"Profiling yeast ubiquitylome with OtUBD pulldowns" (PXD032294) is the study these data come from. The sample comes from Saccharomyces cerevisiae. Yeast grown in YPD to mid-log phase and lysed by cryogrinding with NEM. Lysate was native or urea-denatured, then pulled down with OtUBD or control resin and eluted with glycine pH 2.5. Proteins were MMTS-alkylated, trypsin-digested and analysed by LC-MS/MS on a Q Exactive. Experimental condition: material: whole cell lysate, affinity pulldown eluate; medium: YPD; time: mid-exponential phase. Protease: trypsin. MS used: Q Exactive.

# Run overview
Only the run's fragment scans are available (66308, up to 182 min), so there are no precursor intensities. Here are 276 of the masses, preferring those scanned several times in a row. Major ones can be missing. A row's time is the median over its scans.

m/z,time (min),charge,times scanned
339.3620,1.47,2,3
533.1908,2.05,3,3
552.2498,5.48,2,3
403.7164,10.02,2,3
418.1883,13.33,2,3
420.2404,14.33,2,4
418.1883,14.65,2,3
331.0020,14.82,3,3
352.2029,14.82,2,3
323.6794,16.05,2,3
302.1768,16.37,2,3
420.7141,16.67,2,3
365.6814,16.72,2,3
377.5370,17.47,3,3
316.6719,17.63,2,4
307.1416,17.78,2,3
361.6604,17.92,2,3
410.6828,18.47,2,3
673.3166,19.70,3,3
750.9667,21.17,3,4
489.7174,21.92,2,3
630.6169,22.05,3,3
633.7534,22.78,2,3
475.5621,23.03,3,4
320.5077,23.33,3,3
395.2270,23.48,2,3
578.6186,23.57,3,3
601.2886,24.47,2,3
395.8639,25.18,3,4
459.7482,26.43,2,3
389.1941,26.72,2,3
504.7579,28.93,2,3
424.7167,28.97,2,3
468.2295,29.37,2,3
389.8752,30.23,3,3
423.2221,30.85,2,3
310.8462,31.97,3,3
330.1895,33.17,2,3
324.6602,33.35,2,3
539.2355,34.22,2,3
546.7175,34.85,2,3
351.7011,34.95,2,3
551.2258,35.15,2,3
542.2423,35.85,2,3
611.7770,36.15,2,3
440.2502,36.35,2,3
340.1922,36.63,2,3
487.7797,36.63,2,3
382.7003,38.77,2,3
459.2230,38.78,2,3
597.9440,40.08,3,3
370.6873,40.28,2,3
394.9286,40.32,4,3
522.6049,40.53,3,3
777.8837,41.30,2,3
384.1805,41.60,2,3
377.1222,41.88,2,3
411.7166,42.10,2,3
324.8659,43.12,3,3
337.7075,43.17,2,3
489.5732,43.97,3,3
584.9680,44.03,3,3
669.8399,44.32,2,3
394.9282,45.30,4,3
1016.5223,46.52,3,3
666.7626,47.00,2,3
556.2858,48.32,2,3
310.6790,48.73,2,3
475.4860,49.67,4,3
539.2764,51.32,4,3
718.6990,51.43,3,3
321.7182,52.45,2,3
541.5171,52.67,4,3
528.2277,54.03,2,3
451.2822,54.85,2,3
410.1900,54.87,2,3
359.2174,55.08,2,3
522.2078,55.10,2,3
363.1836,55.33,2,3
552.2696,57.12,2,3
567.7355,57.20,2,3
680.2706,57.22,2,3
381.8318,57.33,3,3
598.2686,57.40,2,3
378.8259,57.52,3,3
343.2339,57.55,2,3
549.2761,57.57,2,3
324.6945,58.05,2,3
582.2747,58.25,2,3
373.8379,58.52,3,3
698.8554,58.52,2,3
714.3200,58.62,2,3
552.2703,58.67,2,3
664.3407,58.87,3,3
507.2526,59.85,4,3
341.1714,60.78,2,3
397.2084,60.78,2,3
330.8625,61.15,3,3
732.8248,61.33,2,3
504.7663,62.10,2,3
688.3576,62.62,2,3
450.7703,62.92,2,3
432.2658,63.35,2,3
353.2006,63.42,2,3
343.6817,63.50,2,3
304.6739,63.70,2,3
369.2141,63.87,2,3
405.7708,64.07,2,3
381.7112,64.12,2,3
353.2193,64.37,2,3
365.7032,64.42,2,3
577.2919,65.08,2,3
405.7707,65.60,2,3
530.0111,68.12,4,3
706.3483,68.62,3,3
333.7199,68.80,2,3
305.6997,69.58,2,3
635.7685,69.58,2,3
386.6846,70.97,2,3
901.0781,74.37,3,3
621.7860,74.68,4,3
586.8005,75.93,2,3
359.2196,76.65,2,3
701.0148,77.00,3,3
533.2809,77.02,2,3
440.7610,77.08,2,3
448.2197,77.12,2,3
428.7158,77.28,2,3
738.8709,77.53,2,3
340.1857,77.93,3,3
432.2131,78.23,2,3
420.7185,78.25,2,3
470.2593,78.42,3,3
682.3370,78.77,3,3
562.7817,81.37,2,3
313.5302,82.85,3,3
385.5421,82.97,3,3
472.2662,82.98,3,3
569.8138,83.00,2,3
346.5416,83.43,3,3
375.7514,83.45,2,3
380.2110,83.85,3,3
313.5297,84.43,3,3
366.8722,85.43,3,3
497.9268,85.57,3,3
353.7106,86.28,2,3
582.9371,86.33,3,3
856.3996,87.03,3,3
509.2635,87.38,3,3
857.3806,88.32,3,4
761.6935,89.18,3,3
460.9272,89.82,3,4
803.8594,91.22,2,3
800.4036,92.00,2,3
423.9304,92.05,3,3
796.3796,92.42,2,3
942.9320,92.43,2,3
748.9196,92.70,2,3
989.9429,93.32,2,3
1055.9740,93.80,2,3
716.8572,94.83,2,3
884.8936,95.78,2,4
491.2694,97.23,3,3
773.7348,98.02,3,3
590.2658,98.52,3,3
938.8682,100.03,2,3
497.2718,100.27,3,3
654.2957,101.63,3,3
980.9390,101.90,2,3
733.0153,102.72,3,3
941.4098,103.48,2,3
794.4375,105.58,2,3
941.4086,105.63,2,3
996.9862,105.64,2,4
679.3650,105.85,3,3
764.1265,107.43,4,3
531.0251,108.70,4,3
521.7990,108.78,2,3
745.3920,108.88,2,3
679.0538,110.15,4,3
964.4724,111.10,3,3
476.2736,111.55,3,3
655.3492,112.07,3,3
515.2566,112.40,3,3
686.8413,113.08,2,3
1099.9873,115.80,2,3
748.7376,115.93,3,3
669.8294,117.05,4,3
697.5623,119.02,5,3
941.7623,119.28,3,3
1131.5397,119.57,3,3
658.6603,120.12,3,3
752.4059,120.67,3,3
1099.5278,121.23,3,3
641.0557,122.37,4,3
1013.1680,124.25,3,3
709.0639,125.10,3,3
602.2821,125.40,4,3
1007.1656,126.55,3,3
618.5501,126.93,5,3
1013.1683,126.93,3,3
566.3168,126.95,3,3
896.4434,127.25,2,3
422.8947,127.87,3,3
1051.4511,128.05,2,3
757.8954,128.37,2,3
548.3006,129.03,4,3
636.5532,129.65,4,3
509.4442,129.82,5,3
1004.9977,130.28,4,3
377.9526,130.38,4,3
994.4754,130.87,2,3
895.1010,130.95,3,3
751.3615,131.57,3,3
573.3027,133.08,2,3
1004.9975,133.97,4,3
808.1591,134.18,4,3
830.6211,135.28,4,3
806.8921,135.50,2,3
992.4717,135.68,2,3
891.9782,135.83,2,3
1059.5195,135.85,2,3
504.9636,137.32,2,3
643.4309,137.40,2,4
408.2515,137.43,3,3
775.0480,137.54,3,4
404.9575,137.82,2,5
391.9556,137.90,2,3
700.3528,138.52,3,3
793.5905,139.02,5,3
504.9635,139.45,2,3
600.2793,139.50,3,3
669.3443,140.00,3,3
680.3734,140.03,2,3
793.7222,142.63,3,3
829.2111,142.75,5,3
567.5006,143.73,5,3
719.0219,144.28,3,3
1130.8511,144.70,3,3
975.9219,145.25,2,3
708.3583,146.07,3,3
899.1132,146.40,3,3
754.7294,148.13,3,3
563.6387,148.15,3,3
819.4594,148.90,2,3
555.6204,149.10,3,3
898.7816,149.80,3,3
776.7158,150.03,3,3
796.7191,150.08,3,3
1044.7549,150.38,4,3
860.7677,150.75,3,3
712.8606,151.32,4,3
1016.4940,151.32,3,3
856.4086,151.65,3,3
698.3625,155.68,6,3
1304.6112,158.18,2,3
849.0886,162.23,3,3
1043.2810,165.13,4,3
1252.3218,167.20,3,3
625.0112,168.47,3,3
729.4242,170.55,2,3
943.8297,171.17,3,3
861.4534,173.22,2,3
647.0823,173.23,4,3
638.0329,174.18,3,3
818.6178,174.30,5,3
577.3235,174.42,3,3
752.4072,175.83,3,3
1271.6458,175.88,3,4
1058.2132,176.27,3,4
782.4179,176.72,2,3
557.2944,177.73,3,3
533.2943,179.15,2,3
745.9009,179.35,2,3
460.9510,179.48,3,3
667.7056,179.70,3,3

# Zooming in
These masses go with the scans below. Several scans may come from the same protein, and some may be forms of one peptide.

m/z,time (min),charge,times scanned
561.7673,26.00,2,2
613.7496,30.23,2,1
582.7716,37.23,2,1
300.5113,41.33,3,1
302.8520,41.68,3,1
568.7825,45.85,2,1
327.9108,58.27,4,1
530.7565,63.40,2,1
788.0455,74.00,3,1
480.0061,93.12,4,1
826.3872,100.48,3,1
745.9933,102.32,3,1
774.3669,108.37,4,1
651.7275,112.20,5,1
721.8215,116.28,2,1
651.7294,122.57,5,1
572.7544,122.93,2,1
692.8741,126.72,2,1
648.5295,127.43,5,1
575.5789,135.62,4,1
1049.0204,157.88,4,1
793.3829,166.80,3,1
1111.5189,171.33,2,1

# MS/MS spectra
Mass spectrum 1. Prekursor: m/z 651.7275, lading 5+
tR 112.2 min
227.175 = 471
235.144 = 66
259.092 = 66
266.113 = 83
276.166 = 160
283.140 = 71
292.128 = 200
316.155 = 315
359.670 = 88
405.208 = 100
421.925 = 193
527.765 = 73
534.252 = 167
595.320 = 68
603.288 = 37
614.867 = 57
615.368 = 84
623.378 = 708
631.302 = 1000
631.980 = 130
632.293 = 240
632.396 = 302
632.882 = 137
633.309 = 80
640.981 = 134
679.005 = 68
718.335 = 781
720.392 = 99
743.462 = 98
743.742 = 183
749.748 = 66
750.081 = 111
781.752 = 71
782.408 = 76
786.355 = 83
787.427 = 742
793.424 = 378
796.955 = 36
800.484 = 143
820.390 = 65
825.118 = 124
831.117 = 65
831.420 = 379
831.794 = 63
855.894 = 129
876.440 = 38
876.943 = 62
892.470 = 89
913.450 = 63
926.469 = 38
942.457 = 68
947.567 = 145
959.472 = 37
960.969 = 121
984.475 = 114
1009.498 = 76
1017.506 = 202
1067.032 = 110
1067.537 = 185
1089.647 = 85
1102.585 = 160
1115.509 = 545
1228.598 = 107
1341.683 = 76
Labelled peaks: 276.17 [y2] | 405.21 [y3] | 534.25 [y4] | 631.30 [y5] | 316.16 [y5++] | 718.34 [y6] | 359.67 [y6++] | 831.42 [y7] | 959.47 [y8] | 283.14 [b3] | 527.77 [b10++] | 855.89 [b16++] | 603.29 [b17+++] | 960.97 [b18++] | 640.98 [b18+++] | 1017.51 [b19++] | 1067.03 [b20++] | 942.46 [y8-NH3] | 266.11 [b3-NH3] | 1067.54 [b20++ isotope]
Call: NPAPMHGHVILGSDHM[Oxidation]PILVYQISPEETR (0.95)
From: Squalene epoxidase ERG1 (ERG1, P32476)

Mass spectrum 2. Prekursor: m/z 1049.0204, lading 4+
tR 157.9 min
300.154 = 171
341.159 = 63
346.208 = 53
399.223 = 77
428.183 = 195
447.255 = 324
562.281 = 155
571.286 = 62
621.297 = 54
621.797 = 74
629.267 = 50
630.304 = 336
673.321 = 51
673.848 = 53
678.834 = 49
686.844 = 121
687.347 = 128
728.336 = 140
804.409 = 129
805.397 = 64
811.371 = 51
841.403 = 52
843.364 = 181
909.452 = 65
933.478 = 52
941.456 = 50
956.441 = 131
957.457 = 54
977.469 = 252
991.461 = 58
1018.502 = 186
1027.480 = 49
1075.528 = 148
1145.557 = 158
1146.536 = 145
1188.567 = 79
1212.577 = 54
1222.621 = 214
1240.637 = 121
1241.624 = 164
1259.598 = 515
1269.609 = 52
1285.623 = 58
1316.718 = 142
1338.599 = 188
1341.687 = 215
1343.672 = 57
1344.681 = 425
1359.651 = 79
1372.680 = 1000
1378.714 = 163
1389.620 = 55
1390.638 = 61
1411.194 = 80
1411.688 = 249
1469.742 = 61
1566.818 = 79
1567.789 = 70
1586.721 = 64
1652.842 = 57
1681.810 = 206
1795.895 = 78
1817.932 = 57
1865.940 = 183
Labelled peaks: none
Call: not identified

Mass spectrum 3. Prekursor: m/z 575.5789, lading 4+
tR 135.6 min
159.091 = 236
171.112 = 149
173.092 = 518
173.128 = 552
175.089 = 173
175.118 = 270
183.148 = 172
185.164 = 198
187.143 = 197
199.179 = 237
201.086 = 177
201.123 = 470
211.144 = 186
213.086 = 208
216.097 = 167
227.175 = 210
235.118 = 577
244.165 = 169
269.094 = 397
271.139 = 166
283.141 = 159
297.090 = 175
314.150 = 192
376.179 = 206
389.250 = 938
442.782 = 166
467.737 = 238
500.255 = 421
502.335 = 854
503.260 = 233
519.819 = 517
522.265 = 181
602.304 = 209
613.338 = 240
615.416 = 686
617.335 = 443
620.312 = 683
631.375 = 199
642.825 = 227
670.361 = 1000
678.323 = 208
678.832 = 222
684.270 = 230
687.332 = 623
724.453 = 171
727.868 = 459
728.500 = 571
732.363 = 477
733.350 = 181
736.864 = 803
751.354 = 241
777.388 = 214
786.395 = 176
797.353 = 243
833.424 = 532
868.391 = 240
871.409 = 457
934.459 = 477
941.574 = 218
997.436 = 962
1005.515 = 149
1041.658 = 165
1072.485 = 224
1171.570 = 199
Labelled peaks: 389.25 [y2] | 502.34 [y3] | 615.42 [y4] | 728.50 [y5] | 1041.66 [y8] | 724.45 [y12++] | 235.12 [b2] | 620.31 [b7] | 751.35 [b8] | 376.18 [b8++] | 687.33 [b14++] | 736.86 [b15++] | 786.40 [b16++] | 602.30 [b7-H2O] | 733.35 [b8-H2O] | 678.32 [b14-H2O++] | 727.87 [b15-H2O++] | 777.39 [b16-H2O++] | 216.10 [int(TGG)]
Call: HPLTGGGMTVGLHDVVLLIK[GG]K (0.90)
From: Squalene epoxidase ERG1 (ERG1, P32476)

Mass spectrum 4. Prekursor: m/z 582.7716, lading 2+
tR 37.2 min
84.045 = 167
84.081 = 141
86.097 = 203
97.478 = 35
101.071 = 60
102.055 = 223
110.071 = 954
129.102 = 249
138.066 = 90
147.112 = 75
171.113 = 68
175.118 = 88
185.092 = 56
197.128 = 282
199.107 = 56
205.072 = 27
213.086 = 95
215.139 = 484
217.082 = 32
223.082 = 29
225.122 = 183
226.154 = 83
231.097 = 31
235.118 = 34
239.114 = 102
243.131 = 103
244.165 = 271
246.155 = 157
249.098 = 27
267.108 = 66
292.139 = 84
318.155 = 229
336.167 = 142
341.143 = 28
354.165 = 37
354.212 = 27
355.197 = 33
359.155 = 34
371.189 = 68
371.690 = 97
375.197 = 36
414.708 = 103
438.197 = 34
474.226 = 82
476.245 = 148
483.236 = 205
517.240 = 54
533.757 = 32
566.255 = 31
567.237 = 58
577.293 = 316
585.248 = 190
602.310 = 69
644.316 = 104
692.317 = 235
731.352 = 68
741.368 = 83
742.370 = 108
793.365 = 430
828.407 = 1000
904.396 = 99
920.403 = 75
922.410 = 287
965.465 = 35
Labelled peaks: 175.12 [y1] | 246.16 [y2] | 375.20 [y3] | 476.25 [y4] | 577.29 [y5] | 692.32 [y6] | 793.37 [y7] | 922.41 [y8] | 243.13 [b2] | 904.40 [y8-H2O] | 225.12 [b2-H2O] | 354.17 [b3-H2O] | 102.06 [a1] | 215.14 [a2] | 84.05 [Imm-E-H2O] | 86.10 [Imm-L/I]
Call: ELETDTTEAR (0.99)
From: Protein farnesyltransferase subunit beta (RAM1, P22007)

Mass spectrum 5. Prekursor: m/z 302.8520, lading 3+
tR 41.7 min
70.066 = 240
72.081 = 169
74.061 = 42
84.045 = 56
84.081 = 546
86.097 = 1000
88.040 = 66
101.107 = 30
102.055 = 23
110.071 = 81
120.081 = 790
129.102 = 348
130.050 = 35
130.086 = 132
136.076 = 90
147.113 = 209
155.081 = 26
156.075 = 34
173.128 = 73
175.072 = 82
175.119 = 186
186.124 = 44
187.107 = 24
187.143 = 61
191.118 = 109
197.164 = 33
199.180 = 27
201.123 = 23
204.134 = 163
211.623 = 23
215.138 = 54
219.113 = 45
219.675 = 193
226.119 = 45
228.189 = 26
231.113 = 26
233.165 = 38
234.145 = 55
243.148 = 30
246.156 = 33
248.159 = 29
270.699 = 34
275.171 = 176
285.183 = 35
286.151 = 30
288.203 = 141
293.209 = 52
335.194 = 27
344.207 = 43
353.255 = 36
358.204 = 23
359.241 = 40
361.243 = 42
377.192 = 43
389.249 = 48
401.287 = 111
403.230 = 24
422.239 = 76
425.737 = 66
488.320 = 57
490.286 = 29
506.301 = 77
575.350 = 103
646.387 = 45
Labelled peaks: 147.11 [y1] | 74.06 [y1++] | 389.25 [y3] | 488.32 [y4] | 575.35 [y5] | 646.39 [y6] | 129.10 [y1-H2O] | 130.09 [y1-NH3] | 243.15 [b2-H2O] | 233.17 [a2] | 72.08 [Imm-V] | 84.08 [Imm-K-NH3] | 86.10 [Imm-L/I] | 101.11 [Imm-K] | 120.08 [Imm-F]
Call: LFASVNKK (0.99)
From: Peroxisomal membrane protein PEX31 (PEX31, P53203)

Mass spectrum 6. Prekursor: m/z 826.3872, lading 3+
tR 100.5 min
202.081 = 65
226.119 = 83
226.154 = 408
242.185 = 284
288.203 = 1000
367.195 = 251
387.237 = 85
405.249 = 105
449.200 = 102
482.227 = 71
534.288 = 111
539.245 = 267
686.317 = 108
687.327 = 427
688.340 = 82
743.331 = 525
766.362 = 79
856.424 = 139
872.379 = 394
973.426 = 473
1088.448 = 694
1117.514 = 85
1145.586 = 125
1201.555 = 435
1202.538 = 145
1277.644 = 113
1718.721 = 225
Labelled peaks: 367.20 [y3] | 482.23 [y4] | 539.25 [y5] | 686.32 [y6] | 743.33 [y7] | 872.38 [y8] | 973.43 [y9] | 1088.45 [y10] | 1201.56 [y11] | 1718.72 [y16] | 242.19 [b2] | 405.25 [b3] | 534.29 [b4] | 1145.59 [b10] | 387.24 [b3-H2O] | 226.15 [int(PK)]
Call: LKYEPKPDSSMLDTEGFGDGYK (0.99)
From: Serine/threonine-protein kinase RIO2 (RIO2, P40160)

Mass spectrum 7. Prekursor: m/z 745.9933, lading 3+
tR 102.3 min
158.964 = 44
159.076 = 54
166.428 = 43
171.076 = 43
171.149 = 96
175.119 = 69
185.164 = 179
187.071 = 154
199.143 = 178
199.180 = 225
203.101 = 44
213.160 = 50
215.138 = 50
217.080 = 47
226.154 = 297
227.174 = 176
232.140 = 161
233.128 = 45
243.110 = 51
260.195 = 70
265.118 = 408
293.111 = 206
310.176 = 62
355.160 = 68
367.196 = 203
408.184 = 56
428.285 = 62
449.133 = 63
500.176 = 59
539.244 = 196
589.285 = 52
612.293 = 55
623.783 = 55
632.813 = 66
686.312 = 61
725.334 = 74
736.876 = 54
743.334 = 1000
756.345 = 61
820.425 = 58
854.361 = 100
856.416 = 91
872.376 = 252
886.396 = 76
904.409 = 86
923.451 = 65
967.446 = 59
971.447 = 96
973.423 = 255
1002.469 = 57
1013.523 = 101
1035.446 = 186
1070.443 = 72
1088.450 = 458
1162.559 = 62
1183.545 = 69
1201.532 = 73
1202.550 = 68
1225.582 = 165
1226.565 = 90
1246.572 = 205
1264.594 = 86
Against scan 6, this peptide measures about 241.18 Da lighter. Recurring here: scan 6's y3, y5, y6, y7, y8, y9, y10 and y11. Shifted by that mass: scan 6's b4 to 293.11 (b2 here), b10 to 904.41 (b8 here).
Labelled peaks: 310.18 [y2] | 367.20 [y3] | 539.24 [y5] | 686.31 [y6] | 743.33 [y7] | 872.38 [y8] | 973.42 [y9] | 1088.45 [y10] | 1201.53 [y11] | 293.11 [b2] | 904.41 [b8] | 1035.45 [b9] | 854.36 [y8-H2O] | 1070.44 [y10-H2O] | 886.40 [b8-H2O] | 265.12 [a2] | 159.08 [int(EG-CO)] | 187.07 [int(EG)] | 217.08 [int(DT)] | 226.15 [int(PK)] | 612.29 [int(PKPDSS)]
Call: YEPKPDSSMLDTEGFGDGYK (0.99)
From: Serine/threonine-protein kinase RIO2 (RIO2, P40160)

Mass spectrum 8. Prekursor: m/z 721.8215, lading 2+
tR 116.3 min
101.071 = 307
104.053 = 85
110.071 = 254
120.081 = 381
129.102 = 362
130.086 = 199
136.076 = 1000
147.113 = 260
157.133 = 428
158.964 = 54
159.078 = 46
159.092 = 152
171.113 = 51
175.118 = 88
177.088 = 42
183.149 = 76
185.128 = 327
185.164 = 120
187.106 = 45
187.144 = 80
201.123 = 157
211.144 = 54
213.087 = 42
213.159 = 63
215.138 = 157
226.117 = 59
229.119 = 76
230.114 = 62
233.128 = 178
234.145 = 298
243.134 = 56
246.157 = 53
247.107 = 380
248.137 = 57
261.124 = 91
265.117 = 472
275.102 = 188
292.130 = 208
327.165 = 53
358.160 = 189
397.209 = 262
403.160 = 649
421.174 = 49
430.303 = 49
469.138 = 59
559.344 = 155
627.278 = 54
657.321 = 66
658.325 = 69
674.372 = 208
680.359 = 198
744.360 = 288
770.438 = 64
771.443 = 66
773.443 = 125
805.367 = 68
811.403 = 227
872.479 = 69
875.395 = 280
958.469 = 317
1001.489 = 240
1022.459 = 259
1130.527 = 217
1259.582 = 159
Labelled peaks: 147.11 [y1] | 234.15 [y2] | 397.21 [y3] | 657.32 [y5] | 744.36 [y6] | 875.40 [y7] | 1022.46 [y8] | 421.17 [b3] | 129.10 [y1-H2O] | 130.09 [y1-NH3] | 680.36 [y6-CH4SO] | 811.40 [y7-CH4SO] | 958.47 [y8-CH4SO] | 275.10 [b2-H2O] | 403.16 [b3-H2O] | 265.12 [a2] | 292.13 [int(YQ)] | 101.07 [Imm-Q] | 104.05 [Imm-M] | 120.08 [Imm-F] | 136.08 [Imm-Y]
Call: EYQFMSM[Oxidation]LYSK (0.99)
From: Serine/threonine-protein kinase RIO2 (RIO2, P40160)

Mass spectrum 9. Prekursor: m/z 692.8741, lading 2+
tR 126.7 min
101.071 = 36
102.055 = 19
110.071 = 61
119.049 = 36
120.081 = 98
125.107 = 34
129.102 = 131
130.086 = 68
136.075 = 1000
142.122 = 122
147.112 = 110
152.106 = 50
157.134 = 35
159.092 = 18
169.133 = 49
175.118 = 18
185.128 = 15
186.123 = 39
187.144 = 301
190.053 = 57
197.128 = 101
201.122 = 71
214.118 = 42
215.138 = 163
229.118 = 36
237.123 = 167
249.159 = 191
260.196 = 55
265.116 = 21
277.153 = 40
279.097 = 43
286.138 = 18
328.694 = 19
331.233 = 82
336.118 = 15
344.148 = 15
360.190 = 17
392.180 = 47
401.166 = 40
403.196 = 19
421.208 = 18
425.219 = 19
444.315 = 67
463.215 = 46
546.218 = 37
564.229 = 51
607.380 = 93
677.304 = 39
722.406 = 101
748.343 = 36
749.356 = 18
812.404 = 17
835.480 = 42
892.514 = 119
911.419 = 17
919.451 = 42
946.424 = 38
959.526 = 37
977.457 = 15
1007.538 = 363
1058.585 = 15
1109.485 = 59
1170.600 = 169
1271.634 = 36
Labelled peaks: 147.11 [y1] | 260.20 [y2] | 331.23 [y3] | 444.32 [y4] | 607.38 [y5] | 722.41 [y6] | 892.51 [y8] | 1007.54 [y9] | 1170.60 [y10] | 215.14 [b2] | 129.10 [y1-H2O] | 130.09 [y1-NH3] | 197.13 [b2-H2O] | 360.19 [b3-H2O] | 187.14 [a2] | 157.13 [int(LA-CO)] | 185.13 [int(LA)] | 201.12 [int(ID-CO)] | 229.12 [int(ID)] | 237.12 [int(TY-CO)] | 249.16 [int(YL-CO)] | 265.12 [int(TY)] | 277.15 [int(YL)] | 279.10 [int(YN[Deamidated])] | 286.14 [int(N[Deamidated]GI)] | 336.12 [int(YN[Deamidated]G)] | 392.18 [int(IDY)] | 401.17 [int(N[Deamidated]GID)] | 463.22 [int(DYLA)] | 136.08 [Imm-Y]
Call: LTYN[Deamidated]GIDYLALK (0.99)
From: Serine/threonine-protein kinase RIO2 (RIO2, P40160)

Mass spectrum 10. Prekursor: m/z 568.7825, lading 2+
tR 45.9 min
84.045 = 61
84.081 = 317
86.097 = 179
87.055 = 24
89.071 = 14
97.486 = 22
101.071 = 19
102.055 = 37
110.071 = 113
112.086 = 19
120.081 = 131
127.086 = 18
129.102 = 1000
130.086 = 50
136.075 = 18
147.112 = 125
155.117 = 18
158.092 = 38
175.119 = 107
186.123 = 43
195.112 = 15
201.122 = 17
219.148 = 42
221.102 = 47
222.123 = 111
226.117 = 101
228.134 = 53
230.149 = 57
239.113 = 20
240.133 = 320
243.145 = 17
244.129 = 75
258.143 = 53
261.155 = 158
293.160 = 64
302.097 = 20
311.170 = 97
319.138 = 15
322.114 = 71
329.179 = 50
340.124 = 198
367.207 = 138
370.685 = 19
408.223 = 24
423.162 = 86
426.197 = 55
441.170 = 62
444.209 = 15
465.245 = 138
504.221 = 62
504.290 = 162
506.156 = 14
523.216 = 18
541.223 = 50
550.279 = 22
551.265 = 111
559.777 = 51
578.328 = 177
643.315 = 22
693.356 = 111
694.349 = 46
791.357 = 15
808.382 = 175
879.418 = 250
Labelled peaks: 147.11 [y1] | 261.16 [y2] | 408.22 [y3] | 465.25 [y4] | 578.33 [y5] | 693.36 [y6] | 808.38 [y7] | 879.42 [y8] | 258.14 [b2] | 329.18 [b3] | 444.21 [b4] | 129.10 [y1-H2O] | 130.09 [y1-NH3] | 243.15 [y2-H2O] | 244.13 [y2-NH3] | 791.36 [y7-NH3] | 240.13 [b2-H2O] | 311.17 [b3-H2O] | 426.20 [b4-H2O] | 541.22 [b5-H2O] | 102.06 [a1] | 230.15 [a2] | 559.78 [prec-H2O++] | 302.10 [int(AN[Deamidated]D)] | 319.14 [int(GFN)] | 84.05 [Imm-E-H2O] | 84.08 [Imm-K-NH3] | 86.10 [Imm-L/I] | 87.06 [Imm-N] | 120.08 [Imm-F]
Call: EKAN[Deamidated]DIGFNK (0.99)
From: Small ribosomal subunit protein uS14A (RPS29A, P41057)

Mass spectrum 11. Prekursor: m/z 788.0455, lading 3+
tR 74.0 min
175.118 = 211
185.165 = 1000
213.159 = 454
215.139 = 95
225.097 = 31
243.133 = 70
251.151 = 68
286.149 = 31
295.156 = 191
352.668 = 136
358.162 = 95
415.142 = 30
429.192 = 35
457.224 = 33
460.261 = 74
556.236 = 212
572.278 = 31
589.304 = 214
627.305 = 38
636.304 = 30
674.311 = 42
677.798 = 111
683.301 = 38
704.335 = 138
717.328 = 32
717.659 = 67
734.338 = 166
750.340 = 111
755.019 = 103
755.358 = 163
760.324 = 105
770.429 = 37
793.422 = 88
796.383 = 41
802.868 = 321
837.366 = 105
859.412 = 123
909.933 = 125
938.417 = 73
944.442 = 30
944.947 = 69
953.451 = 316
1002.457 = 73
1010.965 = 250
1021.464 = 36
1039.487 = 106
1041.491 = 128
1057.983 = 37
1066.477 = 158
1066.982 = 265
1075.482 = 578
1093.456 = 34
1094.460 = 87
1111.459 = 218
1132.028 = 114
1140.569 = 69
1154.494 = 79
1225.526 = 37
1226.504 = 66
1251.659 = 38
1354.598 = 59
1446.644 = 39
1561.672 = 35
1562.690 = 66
Labelled peaks: 175.12 [y1] | 460.26 [y3] | 589.30 [y4] | 295.16 [y4++] | 704.34 [y5] | 352.67 [y5++] | 1111.46 [y8] | 556.24 [y8++] | 1226.50 [y9] | 1354.60 [y10] | 677.80 [y10++] | 734.34 [y11++] | 802.87 [y12++] | 859.41 [y13++] | 909.93 [y14++] | 953.45 [y15++] | 1010.97 [y16++] | 674.31 [y16+++] | 1075.48 [y17++] | 717.33 [y17+++] | 1132.03 [y18++] | 755.02 [y18+++] | 213.16 [b2] | 457.22 [b4] | 1251.66 [b11] | 286.15 [y2-H2O] | 572.28 [y4-NH3] | 1093.46 [y8-H2O] | 944.44 [y15-H2O++] | 944.95 [y15-NH3++] | 1002.46 [y16-NH3++] | 1066.48 [y17-H2O++] | 1066.98 [y17-NH3++] | 627.31 [b6-H2O] | 1021.46 [b17-NH3++] | 185.17 [a2] | 215.14 [int(TI)] | 243.13 [int(LE)] | 251.15 [int(IH)] | 358.16 [int(LED)] | 717.66 [y17+++ isotope] | 755.36 [y18+++ isotope]
Call: VLEDSTIHIKDYEDDERER (0.99)
From: Squalene epoxidase ERG1 (ERG1, P32476)

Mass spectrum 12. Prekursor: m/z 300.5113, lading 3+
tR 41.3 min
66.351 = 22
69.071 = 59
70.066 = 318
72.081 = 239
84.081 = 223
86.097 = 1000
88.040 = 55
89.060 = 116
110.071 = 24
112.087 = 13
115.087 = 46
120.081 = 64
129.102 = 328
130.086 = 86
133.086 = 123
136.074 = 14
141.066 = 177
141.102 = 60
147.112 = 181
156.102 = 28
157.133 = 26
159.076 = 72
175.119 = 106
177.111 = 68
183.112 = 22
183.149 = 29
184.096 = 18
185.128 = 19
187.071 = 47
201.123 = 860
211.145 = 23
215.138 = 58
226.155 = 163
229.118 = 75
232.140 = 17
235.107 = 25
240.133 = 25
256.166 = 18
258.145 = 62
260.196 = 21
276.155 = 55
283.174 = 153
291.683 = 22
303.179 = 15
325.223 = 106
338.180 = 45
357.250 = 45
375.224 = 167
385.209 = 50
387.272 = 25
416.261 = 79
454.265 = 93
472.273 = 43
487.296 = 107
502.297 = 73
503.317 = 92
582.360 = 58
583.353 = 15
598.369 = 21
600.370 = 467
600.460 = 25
Labelled peaks: 147.11 [y1] | 276.16 [y2] | 375.22 [y3] | 503.32 [y4] | 600.37 [y5] | 187.07 [b2] | 129.10 [y1-H2O] | 130.09 [y1-NH3] | 258.15 [y2-H2O] | 582.36 [y5-H2O] | 291.68 [y5-H2O++] | 159.08 [a2] | 183.15 [int(IP-CO)] | 201.12 [int(DI-CO)] | 211.15 [int(IP)] | 226.16 [int(PK)] | 229.12 [int(DI)] | 325.22 [int(PKV)] | 454.27 [int(DIPK)] | 70.07 [Imm-P] | 72.08 [Imm-V] | 84.08 [Imm-K-NH3] | 86.10 [Imm-L/I] | 88.04 [Imm-D]
Call: ADIPKVEK (0.99)
From: Squalene epoxidase ERG1 (ERG1, P32476)

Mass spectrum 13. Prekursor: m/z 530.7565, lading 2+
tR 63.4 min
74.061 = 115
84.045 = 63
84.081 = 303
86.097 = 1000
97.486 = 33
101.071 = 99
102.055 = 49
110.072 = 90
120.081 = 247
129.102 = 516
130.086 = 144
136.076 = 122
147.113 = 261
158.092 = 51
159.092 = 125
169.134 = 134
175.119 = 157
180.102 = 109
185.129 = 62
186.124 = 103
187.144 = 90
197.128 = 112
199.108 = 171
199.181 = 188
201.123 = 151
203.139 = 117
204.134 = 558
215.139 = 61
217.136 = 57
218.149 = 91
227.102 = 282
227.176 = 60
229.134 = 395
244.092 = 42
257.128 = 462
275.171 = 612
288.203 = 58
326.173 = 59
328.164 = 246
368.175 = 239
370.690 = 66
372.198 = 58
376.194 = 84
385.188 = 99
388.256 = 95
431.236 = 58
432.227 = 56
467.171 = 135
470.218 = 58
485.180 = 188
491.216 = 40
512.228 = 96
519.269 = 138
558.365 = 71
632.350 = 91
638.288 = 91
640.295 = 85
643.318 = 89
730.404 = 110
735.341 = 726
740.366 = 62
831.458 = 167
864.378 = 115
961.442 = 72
Labelled peaks: 175.12 [y1] | 376.19 [y3] | 491.22 [y4] | 638.29 [y5] | 735.34 [y6] | 368.18 [y6++] | 864.38 [y7] | 961.44 [y8] | 197.13 [b2] | 326.17 [b3] | 158.09 [y1-NH3] | 169.13 [a2] | 84.05 [Imm-E-H2O] | 102.06 [Imm-E] | 120.08 [Imm-F]
Call: VPEPFDNSR (0.99)
From: Serine/threonine-protein kinase RIO2 (RIO2, P40160)

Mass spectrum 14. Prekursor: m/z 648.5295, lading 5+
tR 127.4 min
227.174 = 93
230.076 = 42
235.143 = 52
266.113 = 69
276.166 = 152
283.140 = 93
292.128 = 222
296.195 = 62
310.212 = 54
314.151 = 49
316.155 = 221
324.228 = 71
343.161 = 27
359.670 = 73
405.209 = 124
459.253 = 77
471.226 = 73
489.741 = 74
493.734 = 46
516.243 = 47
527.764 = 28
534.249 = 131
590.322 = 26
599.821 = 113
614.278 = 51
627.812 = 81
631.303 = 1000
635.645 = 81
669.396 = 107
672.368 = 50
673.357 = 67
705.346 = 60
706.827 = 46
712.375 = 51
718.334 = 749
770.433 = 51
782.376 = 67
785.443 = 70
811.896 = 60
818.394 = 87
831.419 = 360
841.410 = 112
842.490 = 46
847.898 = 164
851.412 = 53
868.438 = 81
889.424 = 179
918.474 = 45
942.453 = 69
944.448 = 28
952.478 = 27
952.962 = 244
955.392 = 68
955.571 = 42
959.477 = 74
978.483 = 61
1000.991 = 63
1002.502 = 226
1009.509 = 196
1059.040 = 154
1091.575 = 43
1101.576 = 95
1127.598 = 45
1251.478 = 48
Against scan 1, the neutral mass is about 15.99 Da lighter. Shared peaks include scan 1's y3, y4, y5, y5++, y6, y6++, y7 and y8. Moved by the same mass, divided by the ion's charge: scan 1's b16++ to 847.90, b18++ to 952.96, b18+++ to 635.65, b19++ to 1009.51, b20++ to 1059.04.
Labelled peaks: 276.17 [y2] | 405.21 [y3] | 534.25 [y4] | 631.30 [y5] | 316.16 [y5++] | 718.33 [y6] | 359.67 [y6++] | 831.42 [y7] | 959.48 [y8] | 283.14 [b3] | 471.23 [b9++] | 527.76 [b10++] | 782.38 [b15++] | 847.90 [b16++] | 952.96 [b18++] | 635.65 [b18+++] | 1009.51 [b19++] | 1059.04 [b20++] | 516.24 [y4-H2O] | 614.28 [y5-NH3] | 942.45 [y8-NH3] | 266.11 [b3-NH3] | 944.45 [b18-NH3++] | 1000.99 [b19-NH3++] | 227.17 [int(IL)] | 292.13 [int(YQ)] | 324.23 [int(PIL)]
Call: NPAPMHGHVILGSDHMPILVYQISPEETR (0.99)
From: Squalene epoxidase ERG1 (ERG1, P32476)

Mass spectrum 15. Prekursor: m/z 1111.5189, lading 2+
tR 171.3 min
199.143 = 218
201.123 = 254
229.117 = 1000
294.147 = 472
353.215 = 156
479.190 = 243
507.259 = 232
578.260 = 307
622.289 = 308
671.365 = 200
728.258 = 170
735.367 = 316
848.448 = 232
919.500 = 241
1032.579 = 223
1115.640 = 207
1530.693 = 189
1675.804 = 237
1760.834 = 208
Labelled peaks: 294.15 [y2] | 507.26 [y4] | 622.29 [y5] | 735.37 [y6] | 848.45 [y7] | 919.50 [y8] | 1032.58 [y9] | 229.12 [b2] | 1115.64 [y10-CH4SO] | 201.12 [a2]
Call: VEFSPC[Methylthio]GNYFLAILDNVM[Oxidation]K (0.90)
From: Eukaryotic translation initiation factor 3 subunit I (TIF34, P40217)

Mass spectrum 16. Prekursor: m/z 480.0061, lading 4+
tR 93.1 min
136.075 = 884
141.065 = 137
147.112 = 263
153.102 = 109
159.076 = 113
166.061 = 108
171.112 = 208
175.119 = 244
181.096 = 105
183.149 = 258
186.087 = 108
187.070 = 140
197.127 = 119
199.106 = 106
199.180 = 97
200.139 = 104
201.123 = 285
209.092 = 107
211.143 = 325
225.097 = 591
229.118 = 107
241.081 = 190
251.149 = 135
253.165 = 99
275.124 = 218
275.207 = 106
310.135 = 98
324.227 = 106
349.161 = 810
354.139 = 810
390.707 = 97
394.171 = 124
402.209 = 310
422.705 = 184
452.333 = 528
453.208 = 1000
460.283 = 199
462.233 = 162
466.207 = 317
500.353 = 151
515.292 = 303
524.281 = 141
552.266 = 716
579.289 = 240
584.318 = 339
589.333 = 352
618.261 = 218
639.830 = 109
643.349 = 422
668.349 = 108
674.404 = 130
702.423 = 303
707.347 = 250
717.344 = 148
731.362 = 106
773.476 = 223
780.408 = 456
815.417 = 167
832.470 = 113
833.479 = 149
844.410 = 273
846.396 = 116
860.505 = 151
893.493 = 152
Labelled peaks: 175.12 [y1] | 466.21 [y4] | 579.29 [y5] | 707.35 [y6] | 844.41 [y7] | 422.71 [y7++] | 584.32 [y10++] | 225.10 [b2] | 354.14 [b3] | 453.21 [b4] | 402.21 [y4-CH4SO] | 515.29 [y5-CH4SO] | 643.35 [y6-CH4SO] | 780.41 [y7-CH4SO] | 390.71 [y7-CH4SO++] | 893.49 [y8-CH4SO] | 324.23 [int(PLI)] | 702.42 [int(PLIHQI)]
Call: SHEVVPTPLIHQISGM[Oxidation]R (0.99)
From: Serine/threonine-protein kinase RIO2 (RIO2, P40160)

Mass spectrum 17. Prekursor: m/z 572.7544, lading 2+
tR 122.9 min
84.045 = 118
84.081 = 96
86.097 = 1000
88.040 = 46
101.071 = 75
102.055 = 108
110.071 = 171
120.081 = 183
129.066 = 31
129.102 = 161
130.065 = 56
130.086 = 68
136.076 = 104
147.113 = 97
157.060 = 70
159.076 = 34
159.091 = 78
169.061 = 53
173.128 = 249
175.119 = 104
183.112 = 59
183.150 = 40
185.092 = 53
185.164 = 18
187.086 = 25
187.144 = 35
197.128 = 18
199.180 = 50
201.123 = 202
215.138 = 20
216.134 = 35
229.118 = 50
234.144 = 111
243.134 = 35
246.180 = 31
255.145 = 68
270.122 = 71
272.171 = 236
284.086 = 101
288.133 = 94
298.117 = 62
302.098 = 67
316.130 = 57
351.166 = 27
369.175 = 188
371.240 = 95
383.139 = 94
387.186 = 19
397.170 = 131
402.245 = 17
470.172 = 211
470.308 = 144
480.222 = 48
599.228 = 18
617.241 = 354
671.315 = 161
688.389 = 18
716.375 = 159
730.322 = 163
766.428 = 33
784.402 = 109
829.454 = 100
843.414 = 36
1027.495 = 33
Labelled peaks: 147.11 [y1] | 234.14 [y2] | 383.14 [y3] | 470.17 [y4] | 617.24 [y5] | 730.32 [y6] | 843.41 [y7] | 302.10 [b3] | 129.10 [y1-H2O] | 130.09 [y1-NH3] | 216.13 [y2-H2O] | 599.23 [y5-H2O] | 169.06 [b2-H2O] | 284.09 [b3-H2O] | 397.17 [b4-H2O] | 102.06 [a1] | 159.08 [a2] | 201.12 [int(DL-CO)] | 229.12 [int(DL)] | 84.05 [Imm-E-H2O] | 84.08 [Imm-K-NH3] | 86.10 [Imm-L/I] | 88.04 [Imm-D] | 120.08 [Imm-F]
Call: EGDLLFSC[Methylthio]SK (0.99)
From: Eukaryotic translation initiation factor 3 subunit I (TIF34, P40217)

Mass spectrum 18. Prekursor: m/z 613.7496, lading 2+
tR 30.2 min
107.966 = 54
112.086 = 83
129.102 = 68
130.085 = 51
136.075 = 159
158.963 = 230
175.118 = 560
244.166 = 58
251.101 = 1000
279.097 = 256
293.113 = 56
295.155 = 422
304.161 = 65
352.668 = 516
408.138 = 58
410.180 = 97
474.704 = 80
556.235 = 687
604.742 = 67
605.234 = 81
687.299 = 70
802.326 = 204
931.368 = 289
Against scan 11, this peptide measures about 1135.63 Da lighter. Shared peaks include scan 11's y1, y4++, y5++ and y8++.
Labelled peaks: 175.12 [y1] | 304.16 [y2] | 295.16 [y4++] | 352.67 [y5++] | 410.18 [y6++] | 474.70 [y7++] | 556.24 [y8++] | 279.10 [b2] | 408.14 [b3] | 687.30 [y5-NH3] | 802.33 [y6-NH3] | 931.37 [y7-NH3] | 251.10 [a2] | 604.74 [prec-H2O++] | 605.23 [prec-NH3++] | 293.11 [int(YE)] | 112.09 [Imm-R-NH3] | 136.08 [Imm-Y]
Call: DYEDDERER (0.99)
From: Squalene epoxidase ERG1 (ERG1, P32476)

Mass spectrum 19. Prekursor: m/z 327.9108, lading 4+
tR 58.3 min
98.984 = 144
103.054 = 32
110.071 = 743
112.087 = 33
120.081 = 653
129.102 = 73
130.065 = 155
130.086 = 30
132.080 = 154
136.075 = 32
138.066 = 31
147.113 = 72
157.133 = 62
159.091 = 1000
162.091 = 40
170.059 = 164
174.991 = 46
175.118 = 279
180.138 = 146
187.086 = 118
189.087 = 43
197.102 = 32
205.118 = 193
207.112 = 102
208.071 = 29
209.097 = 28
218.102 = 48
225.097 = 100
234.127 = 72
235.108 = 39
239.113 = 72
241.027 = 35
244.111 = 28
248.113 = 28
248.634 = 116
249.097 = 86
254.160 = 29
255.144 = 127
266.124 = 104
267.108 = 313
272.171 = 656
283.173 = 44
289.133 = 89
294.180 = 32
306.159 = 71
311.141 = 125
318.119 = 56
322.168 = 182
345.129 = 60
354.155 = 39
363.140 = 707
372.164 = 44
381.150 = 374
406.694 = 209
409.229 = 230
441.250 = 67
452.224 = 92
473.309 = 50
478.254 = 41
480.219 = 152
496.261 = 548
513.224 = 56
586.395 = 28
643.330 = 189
Labelled peaks: 175.12 [y1] | 272.17 [y2] | 409.23 [y3] | 205.12 [y3++] | 496.26 [y4] | 248.63 [y4++] | 643.33 [y5] | 322.17 [y5++] | 267.11 [b2] | 381.15 [b3] | 480.22 [b4] | 254.16 [y2-H2O] | 255.14 [y2-NH3] | 478.25 [y4-H2O] | 406.69 [y6-NH3++] | 249.10 [b2-H2O] | 363.14 [b3-H2O] | 239.11 [a2] | 452.22 [a4] | 197.10 [int(SH-CO)] | 207.11 [int(FS-CO)] | 225.10 [int(SH)] | 235.11 [int(FS)] | 354.16 [int(FSH-H2O)] | 372.16 [int(FSH)] | 110.07 [Imm-H] | 112.09 [Imm-R-NH3] | 120.08 [Imm-F] | 159.09 [Imm-W]
Call: HENVWFSHPR (0.99)
From: Small ribosomal subunit protein uS14A (RPS29A, P41057) (or a close relative)

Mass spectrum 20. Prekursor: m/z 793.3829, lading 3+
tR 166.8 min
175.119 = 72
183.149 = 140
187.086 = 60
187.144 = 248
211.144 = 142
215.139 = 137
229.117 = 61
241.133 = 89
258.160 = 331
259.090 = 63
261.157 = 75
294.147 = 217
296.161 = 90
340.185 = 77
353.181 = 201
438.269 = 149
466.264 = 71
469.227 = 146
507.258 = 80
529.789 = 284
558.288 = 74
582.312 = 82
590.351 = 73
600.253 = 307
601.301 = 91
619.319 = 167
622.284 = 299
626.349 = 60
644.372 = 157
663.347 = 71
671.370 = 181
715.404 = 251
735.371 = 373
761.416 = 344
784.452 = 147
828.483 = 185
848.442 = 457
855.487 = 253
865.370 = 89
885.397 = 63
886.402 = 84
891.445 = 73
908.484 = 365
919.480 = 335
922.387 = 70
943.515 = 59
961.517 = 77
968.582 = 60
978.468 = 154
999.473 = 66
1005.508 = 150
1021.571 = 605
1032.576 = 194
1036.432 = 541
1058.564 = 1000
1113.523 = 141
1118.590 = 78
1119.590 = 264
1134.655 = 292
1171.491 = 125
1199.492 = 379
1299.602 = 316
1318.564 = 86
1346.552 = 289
Compared with scan 15, the neutral mass is about 156.10 Da heavier. The peaks in common include scan 15's y2, y4, y5, y6, y7, y8 and y9.
Labelled peaks: 294.15 [y2] | 507.26 [y4] | 622.28 [y5] | 735.37 [y6] | 848.44 [y7] | 919.48 [y8] | 1032.58 [y9] | 619.32 [b5] | 865.37 [b7] | 922.39 [b8] | 1036.43 [b9] | 1199.49 [b10] | 600.25 [b10++] | 1346.55 [b11] | 558.29 [y5-CH4SO] | 671.37 [y6-CH4SO] | 784.45 [y7-CH4SO] | 855.49 [y8-CH4SO] | 663.35 [y11-NH3++] | 601.30 [b5-H2O] | 1171.49 [a10] | 1318.56 [a11]
Call: RVEFSPC[Methylthio]GNYFLAILDNVM[Oxidation]K (0.99)
From: Eukaryotic translation initiation factor 3 subunit I (TIF34, P40217)

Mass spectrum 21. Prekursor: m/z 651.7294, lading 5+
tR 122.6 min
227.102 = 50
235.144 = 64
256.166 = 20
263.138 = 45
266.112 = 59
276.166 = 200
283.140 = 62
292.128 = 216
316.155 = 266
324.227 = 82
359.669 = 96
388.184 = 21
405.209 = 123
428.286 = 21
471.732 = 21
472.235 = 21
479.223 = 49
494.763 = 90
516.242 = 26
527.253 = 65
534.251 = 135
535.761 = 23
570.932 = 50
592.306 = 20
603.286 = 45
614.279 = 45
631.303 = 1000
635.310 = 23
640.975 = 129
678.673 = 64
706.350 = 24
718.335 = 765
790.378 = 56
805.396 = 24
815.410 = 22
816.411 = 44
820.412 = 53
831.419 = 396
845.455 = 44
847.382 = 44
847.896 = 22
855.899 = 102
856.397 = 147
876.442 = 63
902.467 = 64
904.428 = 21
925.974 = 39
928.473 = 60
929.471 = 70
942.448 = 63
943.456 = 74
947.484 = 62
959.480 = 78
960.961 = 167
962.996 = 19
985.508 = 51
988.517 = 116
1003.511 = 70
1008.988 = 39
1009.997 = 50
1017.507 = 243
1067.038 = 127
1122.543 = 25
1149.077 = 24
Same precursor as scan 1, but 10 min later. A modification may sit on another residue here, which would move the fragments between the two sites. Recurring here: that scan's y3, y4, y5, y5++, y6, y6++, y7 and y8.
Labelled peaks: 276.17 [y2] | 405.21 [y3] | 534.25 [y4] | 631.30 [y5] | 316.16 [y5++] | 718.34 [y6] | 359.67 [y6++] | 831.42 [y7] | 959.48 [y8] | 1122.54 [y9] | 283.14 [b3] | 479.22 [b9++] | 535.76 [b10++] | 592.31 [b11++] | 790.38 [b15++] | 527.25 [b15+++] | 855.90 [b16++] | 570.93 [b16+++] | 904.43 [b17++] | 603.29 [b17+++] | 960.96 [b18++] | 640.98 [b18+++] | 1017.51 [b19++] | 678.67 [b19+++] | 1067.04 [b20++] | 388.18 [y3-NH3] | 516.24 [y4-H2O] | 614.28 [y5-NH3] | 942.45 [y8-NH3] | 471.73 [y8-NH3++] | 266.11 [b3-NH3] | 847.38 [b16-NH3++] | 1008.99 [b19-NH3++] | 227.10 [int(PE)] | 235.14 [int(VY-CO)] | 263.14 [int(VY)] | 292.13 [int(YQ)] | 324.23 [int(PIL)] | 472.24 [y8-NH3++ isotope] | 856.40 [b16++ isotope] | 943.46 [y8-NH3 isotope]
Call: NPAPM[Oxidation]HGHVILGSDHMPILVYQISPEETR (0.99)
From: Squalene epoxidase ERG1 (ERG1, P32476)

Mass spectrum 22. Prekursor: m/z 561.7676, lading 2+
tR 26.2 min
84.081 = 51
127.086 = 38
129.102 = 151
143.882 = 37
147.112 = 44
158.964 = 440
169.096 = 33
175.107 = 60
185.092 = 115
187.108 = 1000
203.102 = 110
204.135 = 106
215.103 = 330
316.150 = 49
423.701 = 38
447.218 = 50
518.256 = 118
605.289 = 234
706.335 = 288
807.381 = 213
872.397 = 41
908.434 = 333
Labelled peaks: 147.11 [y1] | 204.14 [y2] | 447.22 [y4] | 706.34 [y7] | 807.38 [y8] | 908.43 [y9] | 215.10 [b2] | 316.15 [b3] | 518.26 [b5] | 605.29 [b6] | 129.10 [y1-H2O] | 187.11 [a2] | 175.11 [int(TT-CO)] | 185.09 [int(TT-H2O)] | 203.10 [int(TT)] | 84.08 [Imm-K-NH3]
Call: DVTTTSANEGK (0.99)
From: Eukaryotic translation initiation factor 3 subunit I (TIF34, P40217)

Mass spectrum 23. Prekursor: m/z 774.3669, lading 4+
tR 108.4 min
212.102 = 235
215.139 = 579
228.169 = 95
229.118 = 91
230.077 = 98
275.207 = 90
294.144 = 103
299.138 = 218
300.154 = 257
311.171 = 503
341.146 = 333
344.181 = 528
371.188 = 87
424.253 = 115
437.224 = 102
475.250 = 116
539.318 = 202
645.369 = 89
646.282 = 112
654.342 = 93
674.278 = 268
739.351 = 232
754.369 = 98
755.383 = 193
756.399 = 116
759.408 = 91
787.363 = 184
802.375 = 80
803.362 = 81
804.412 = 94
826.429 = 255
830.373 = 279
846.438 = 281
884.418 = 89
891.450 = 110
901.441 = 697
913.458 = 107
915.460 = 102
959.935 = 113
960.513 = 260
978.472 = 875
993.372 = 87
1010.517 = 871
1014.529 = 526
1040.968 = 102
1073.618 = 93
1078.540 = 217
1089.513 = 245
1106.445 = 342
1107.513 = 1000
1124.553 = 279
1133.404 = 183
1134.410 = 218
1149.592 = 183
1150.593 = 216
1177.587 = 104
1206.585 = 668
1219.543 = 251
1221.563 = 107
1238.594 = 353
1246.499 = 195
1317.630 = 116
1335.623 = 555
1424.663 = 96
Labelled peaks: 275.21 [y2] | 539.32 [y4] | 654.34 [y5] | 755.38 [y6] | 826.43 [y7] | 913.46 [y8] | 1010.52 [y9] | 1124.55 [y10] | 1238.59 [y11] | 1424.66 [y12] | 1040.97 [y17++] | 228.17 [b2] | 754.37 [b8] | 901.44 [b9] | 1014.53 [b10] | 1177.59 [b11] | 1107.51 [y10-NH3] | 1221.56 [y11-NH3] | 884.42 [b9-NH3] | 1149.59 [a11] | 341.15 [int(PGAD)] | 1150.59 [a11 isotope]
Call: VKPGADEGFIYYDNTWNNPSATDTYKK (0.99)
From: Peroxisomal membrane protein PEX31 (PEX31, P53203)

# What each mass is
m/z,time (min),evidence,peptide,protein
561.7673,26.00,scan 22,DVTTTSANEGK,TIF34
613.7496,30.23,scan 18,DYEDDERER,ERG1
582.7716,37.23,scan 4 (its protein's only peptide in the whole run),ELETDTTEAR,RAM1 (rests on one peptide)
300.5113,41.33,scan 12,ADIPKVEK,ERG1
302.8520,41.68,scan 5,LFASVNKK,PEX31
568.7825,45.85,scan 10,EKAN[Deamidated]DIGFNK,RPS29A
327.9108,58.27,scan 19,HENVWFSHPR,RPS29A (or a close relative)
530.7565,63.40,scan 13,VPEPFDNSR,RIO2
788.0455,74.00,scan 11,VLEDSTIHIKDYEDDERER,ERG1
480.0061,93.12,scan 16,SHEVVPTPLIHQISGM[Oxidation]R,RIO2
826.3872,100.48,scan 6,LKYEPKPDSSMLDTEGFGDGYK,RIO2
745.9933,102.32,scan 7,YEPKPDSSMLDTEGFGDGYK,RIO2
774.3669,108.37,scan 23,VKPGADEGFIYYDNTWNNPSATDTYKK,PEX31
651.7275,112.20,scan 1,NPAPMHGHVILGSDHM[Oxidation]PILVYQISPEETR,ERG1
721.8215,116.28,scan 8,EYQFMSM[Oxidation]LYSK,RIO2
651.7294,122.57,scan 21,NPAPM[Oxidation]HGHVILGSDHMPILVYQISPEETR,ERG1
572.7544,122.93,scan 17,EGDLLFSC[Methylthio]SK,TIF34
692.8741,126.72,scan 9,LTYN[Deamidated]GIDYLALK,RIO2
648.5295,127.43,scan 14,NPAPMHGHVILGSDHMPILVYQISPEETR,ERG1
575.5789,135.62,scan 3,HPLTGGGMTVGLHDVVLLIK[GG]K,ERG1
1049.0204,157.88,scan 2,unknown,-
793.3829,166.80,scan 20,RVEFSPC[Methylthio]GNYFLAILDNVM[Oxidation]K,TIF34
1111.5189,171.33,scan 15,VEFSPC[Methylthio]GNYFLAILDNVM[Oxidation]K,TIF34

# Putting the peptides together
- Scans 1, 3, 11, 12, 14, 18 and 21: 5 peptides of Squalene epoxidase ERG1 (ERG1, P32476). These scans cover residues 107-114, 126-144, 241-269 and 341-361 of its 496 residues.
- Scans 5 and 23: 2 peptides of Peroxisomal membrane protein PEX31 (PEX31, P53203). These scans cover residues 250-257 and 359-385 of its 462 residues.
- Scans 6, 7, 8, 9, 13 and 16: 6 peptides of Serine/threonine-protein kinase RIO2 (RIO2, P40160). These scans cover residues 28-44, 75-86, 162-172, 176-184 and 284-305 of its 425 residues.
- Scans 10 and 19: 2 peptides of Small ribosomal subunit protein uS14A (RPS29A, P41057). These scans cover residues 3-12 and 45-54 of its 56 residues. 1 of the peptides could also come from a close relative.
- Scans 15, 17, 20 and 22: 4 peptides of Eukaryotic translation initiation factor 3 subunit I (TIF34, P40217). These scans cover residues 21-30, 98-117 and 262-272 of its 347 residues.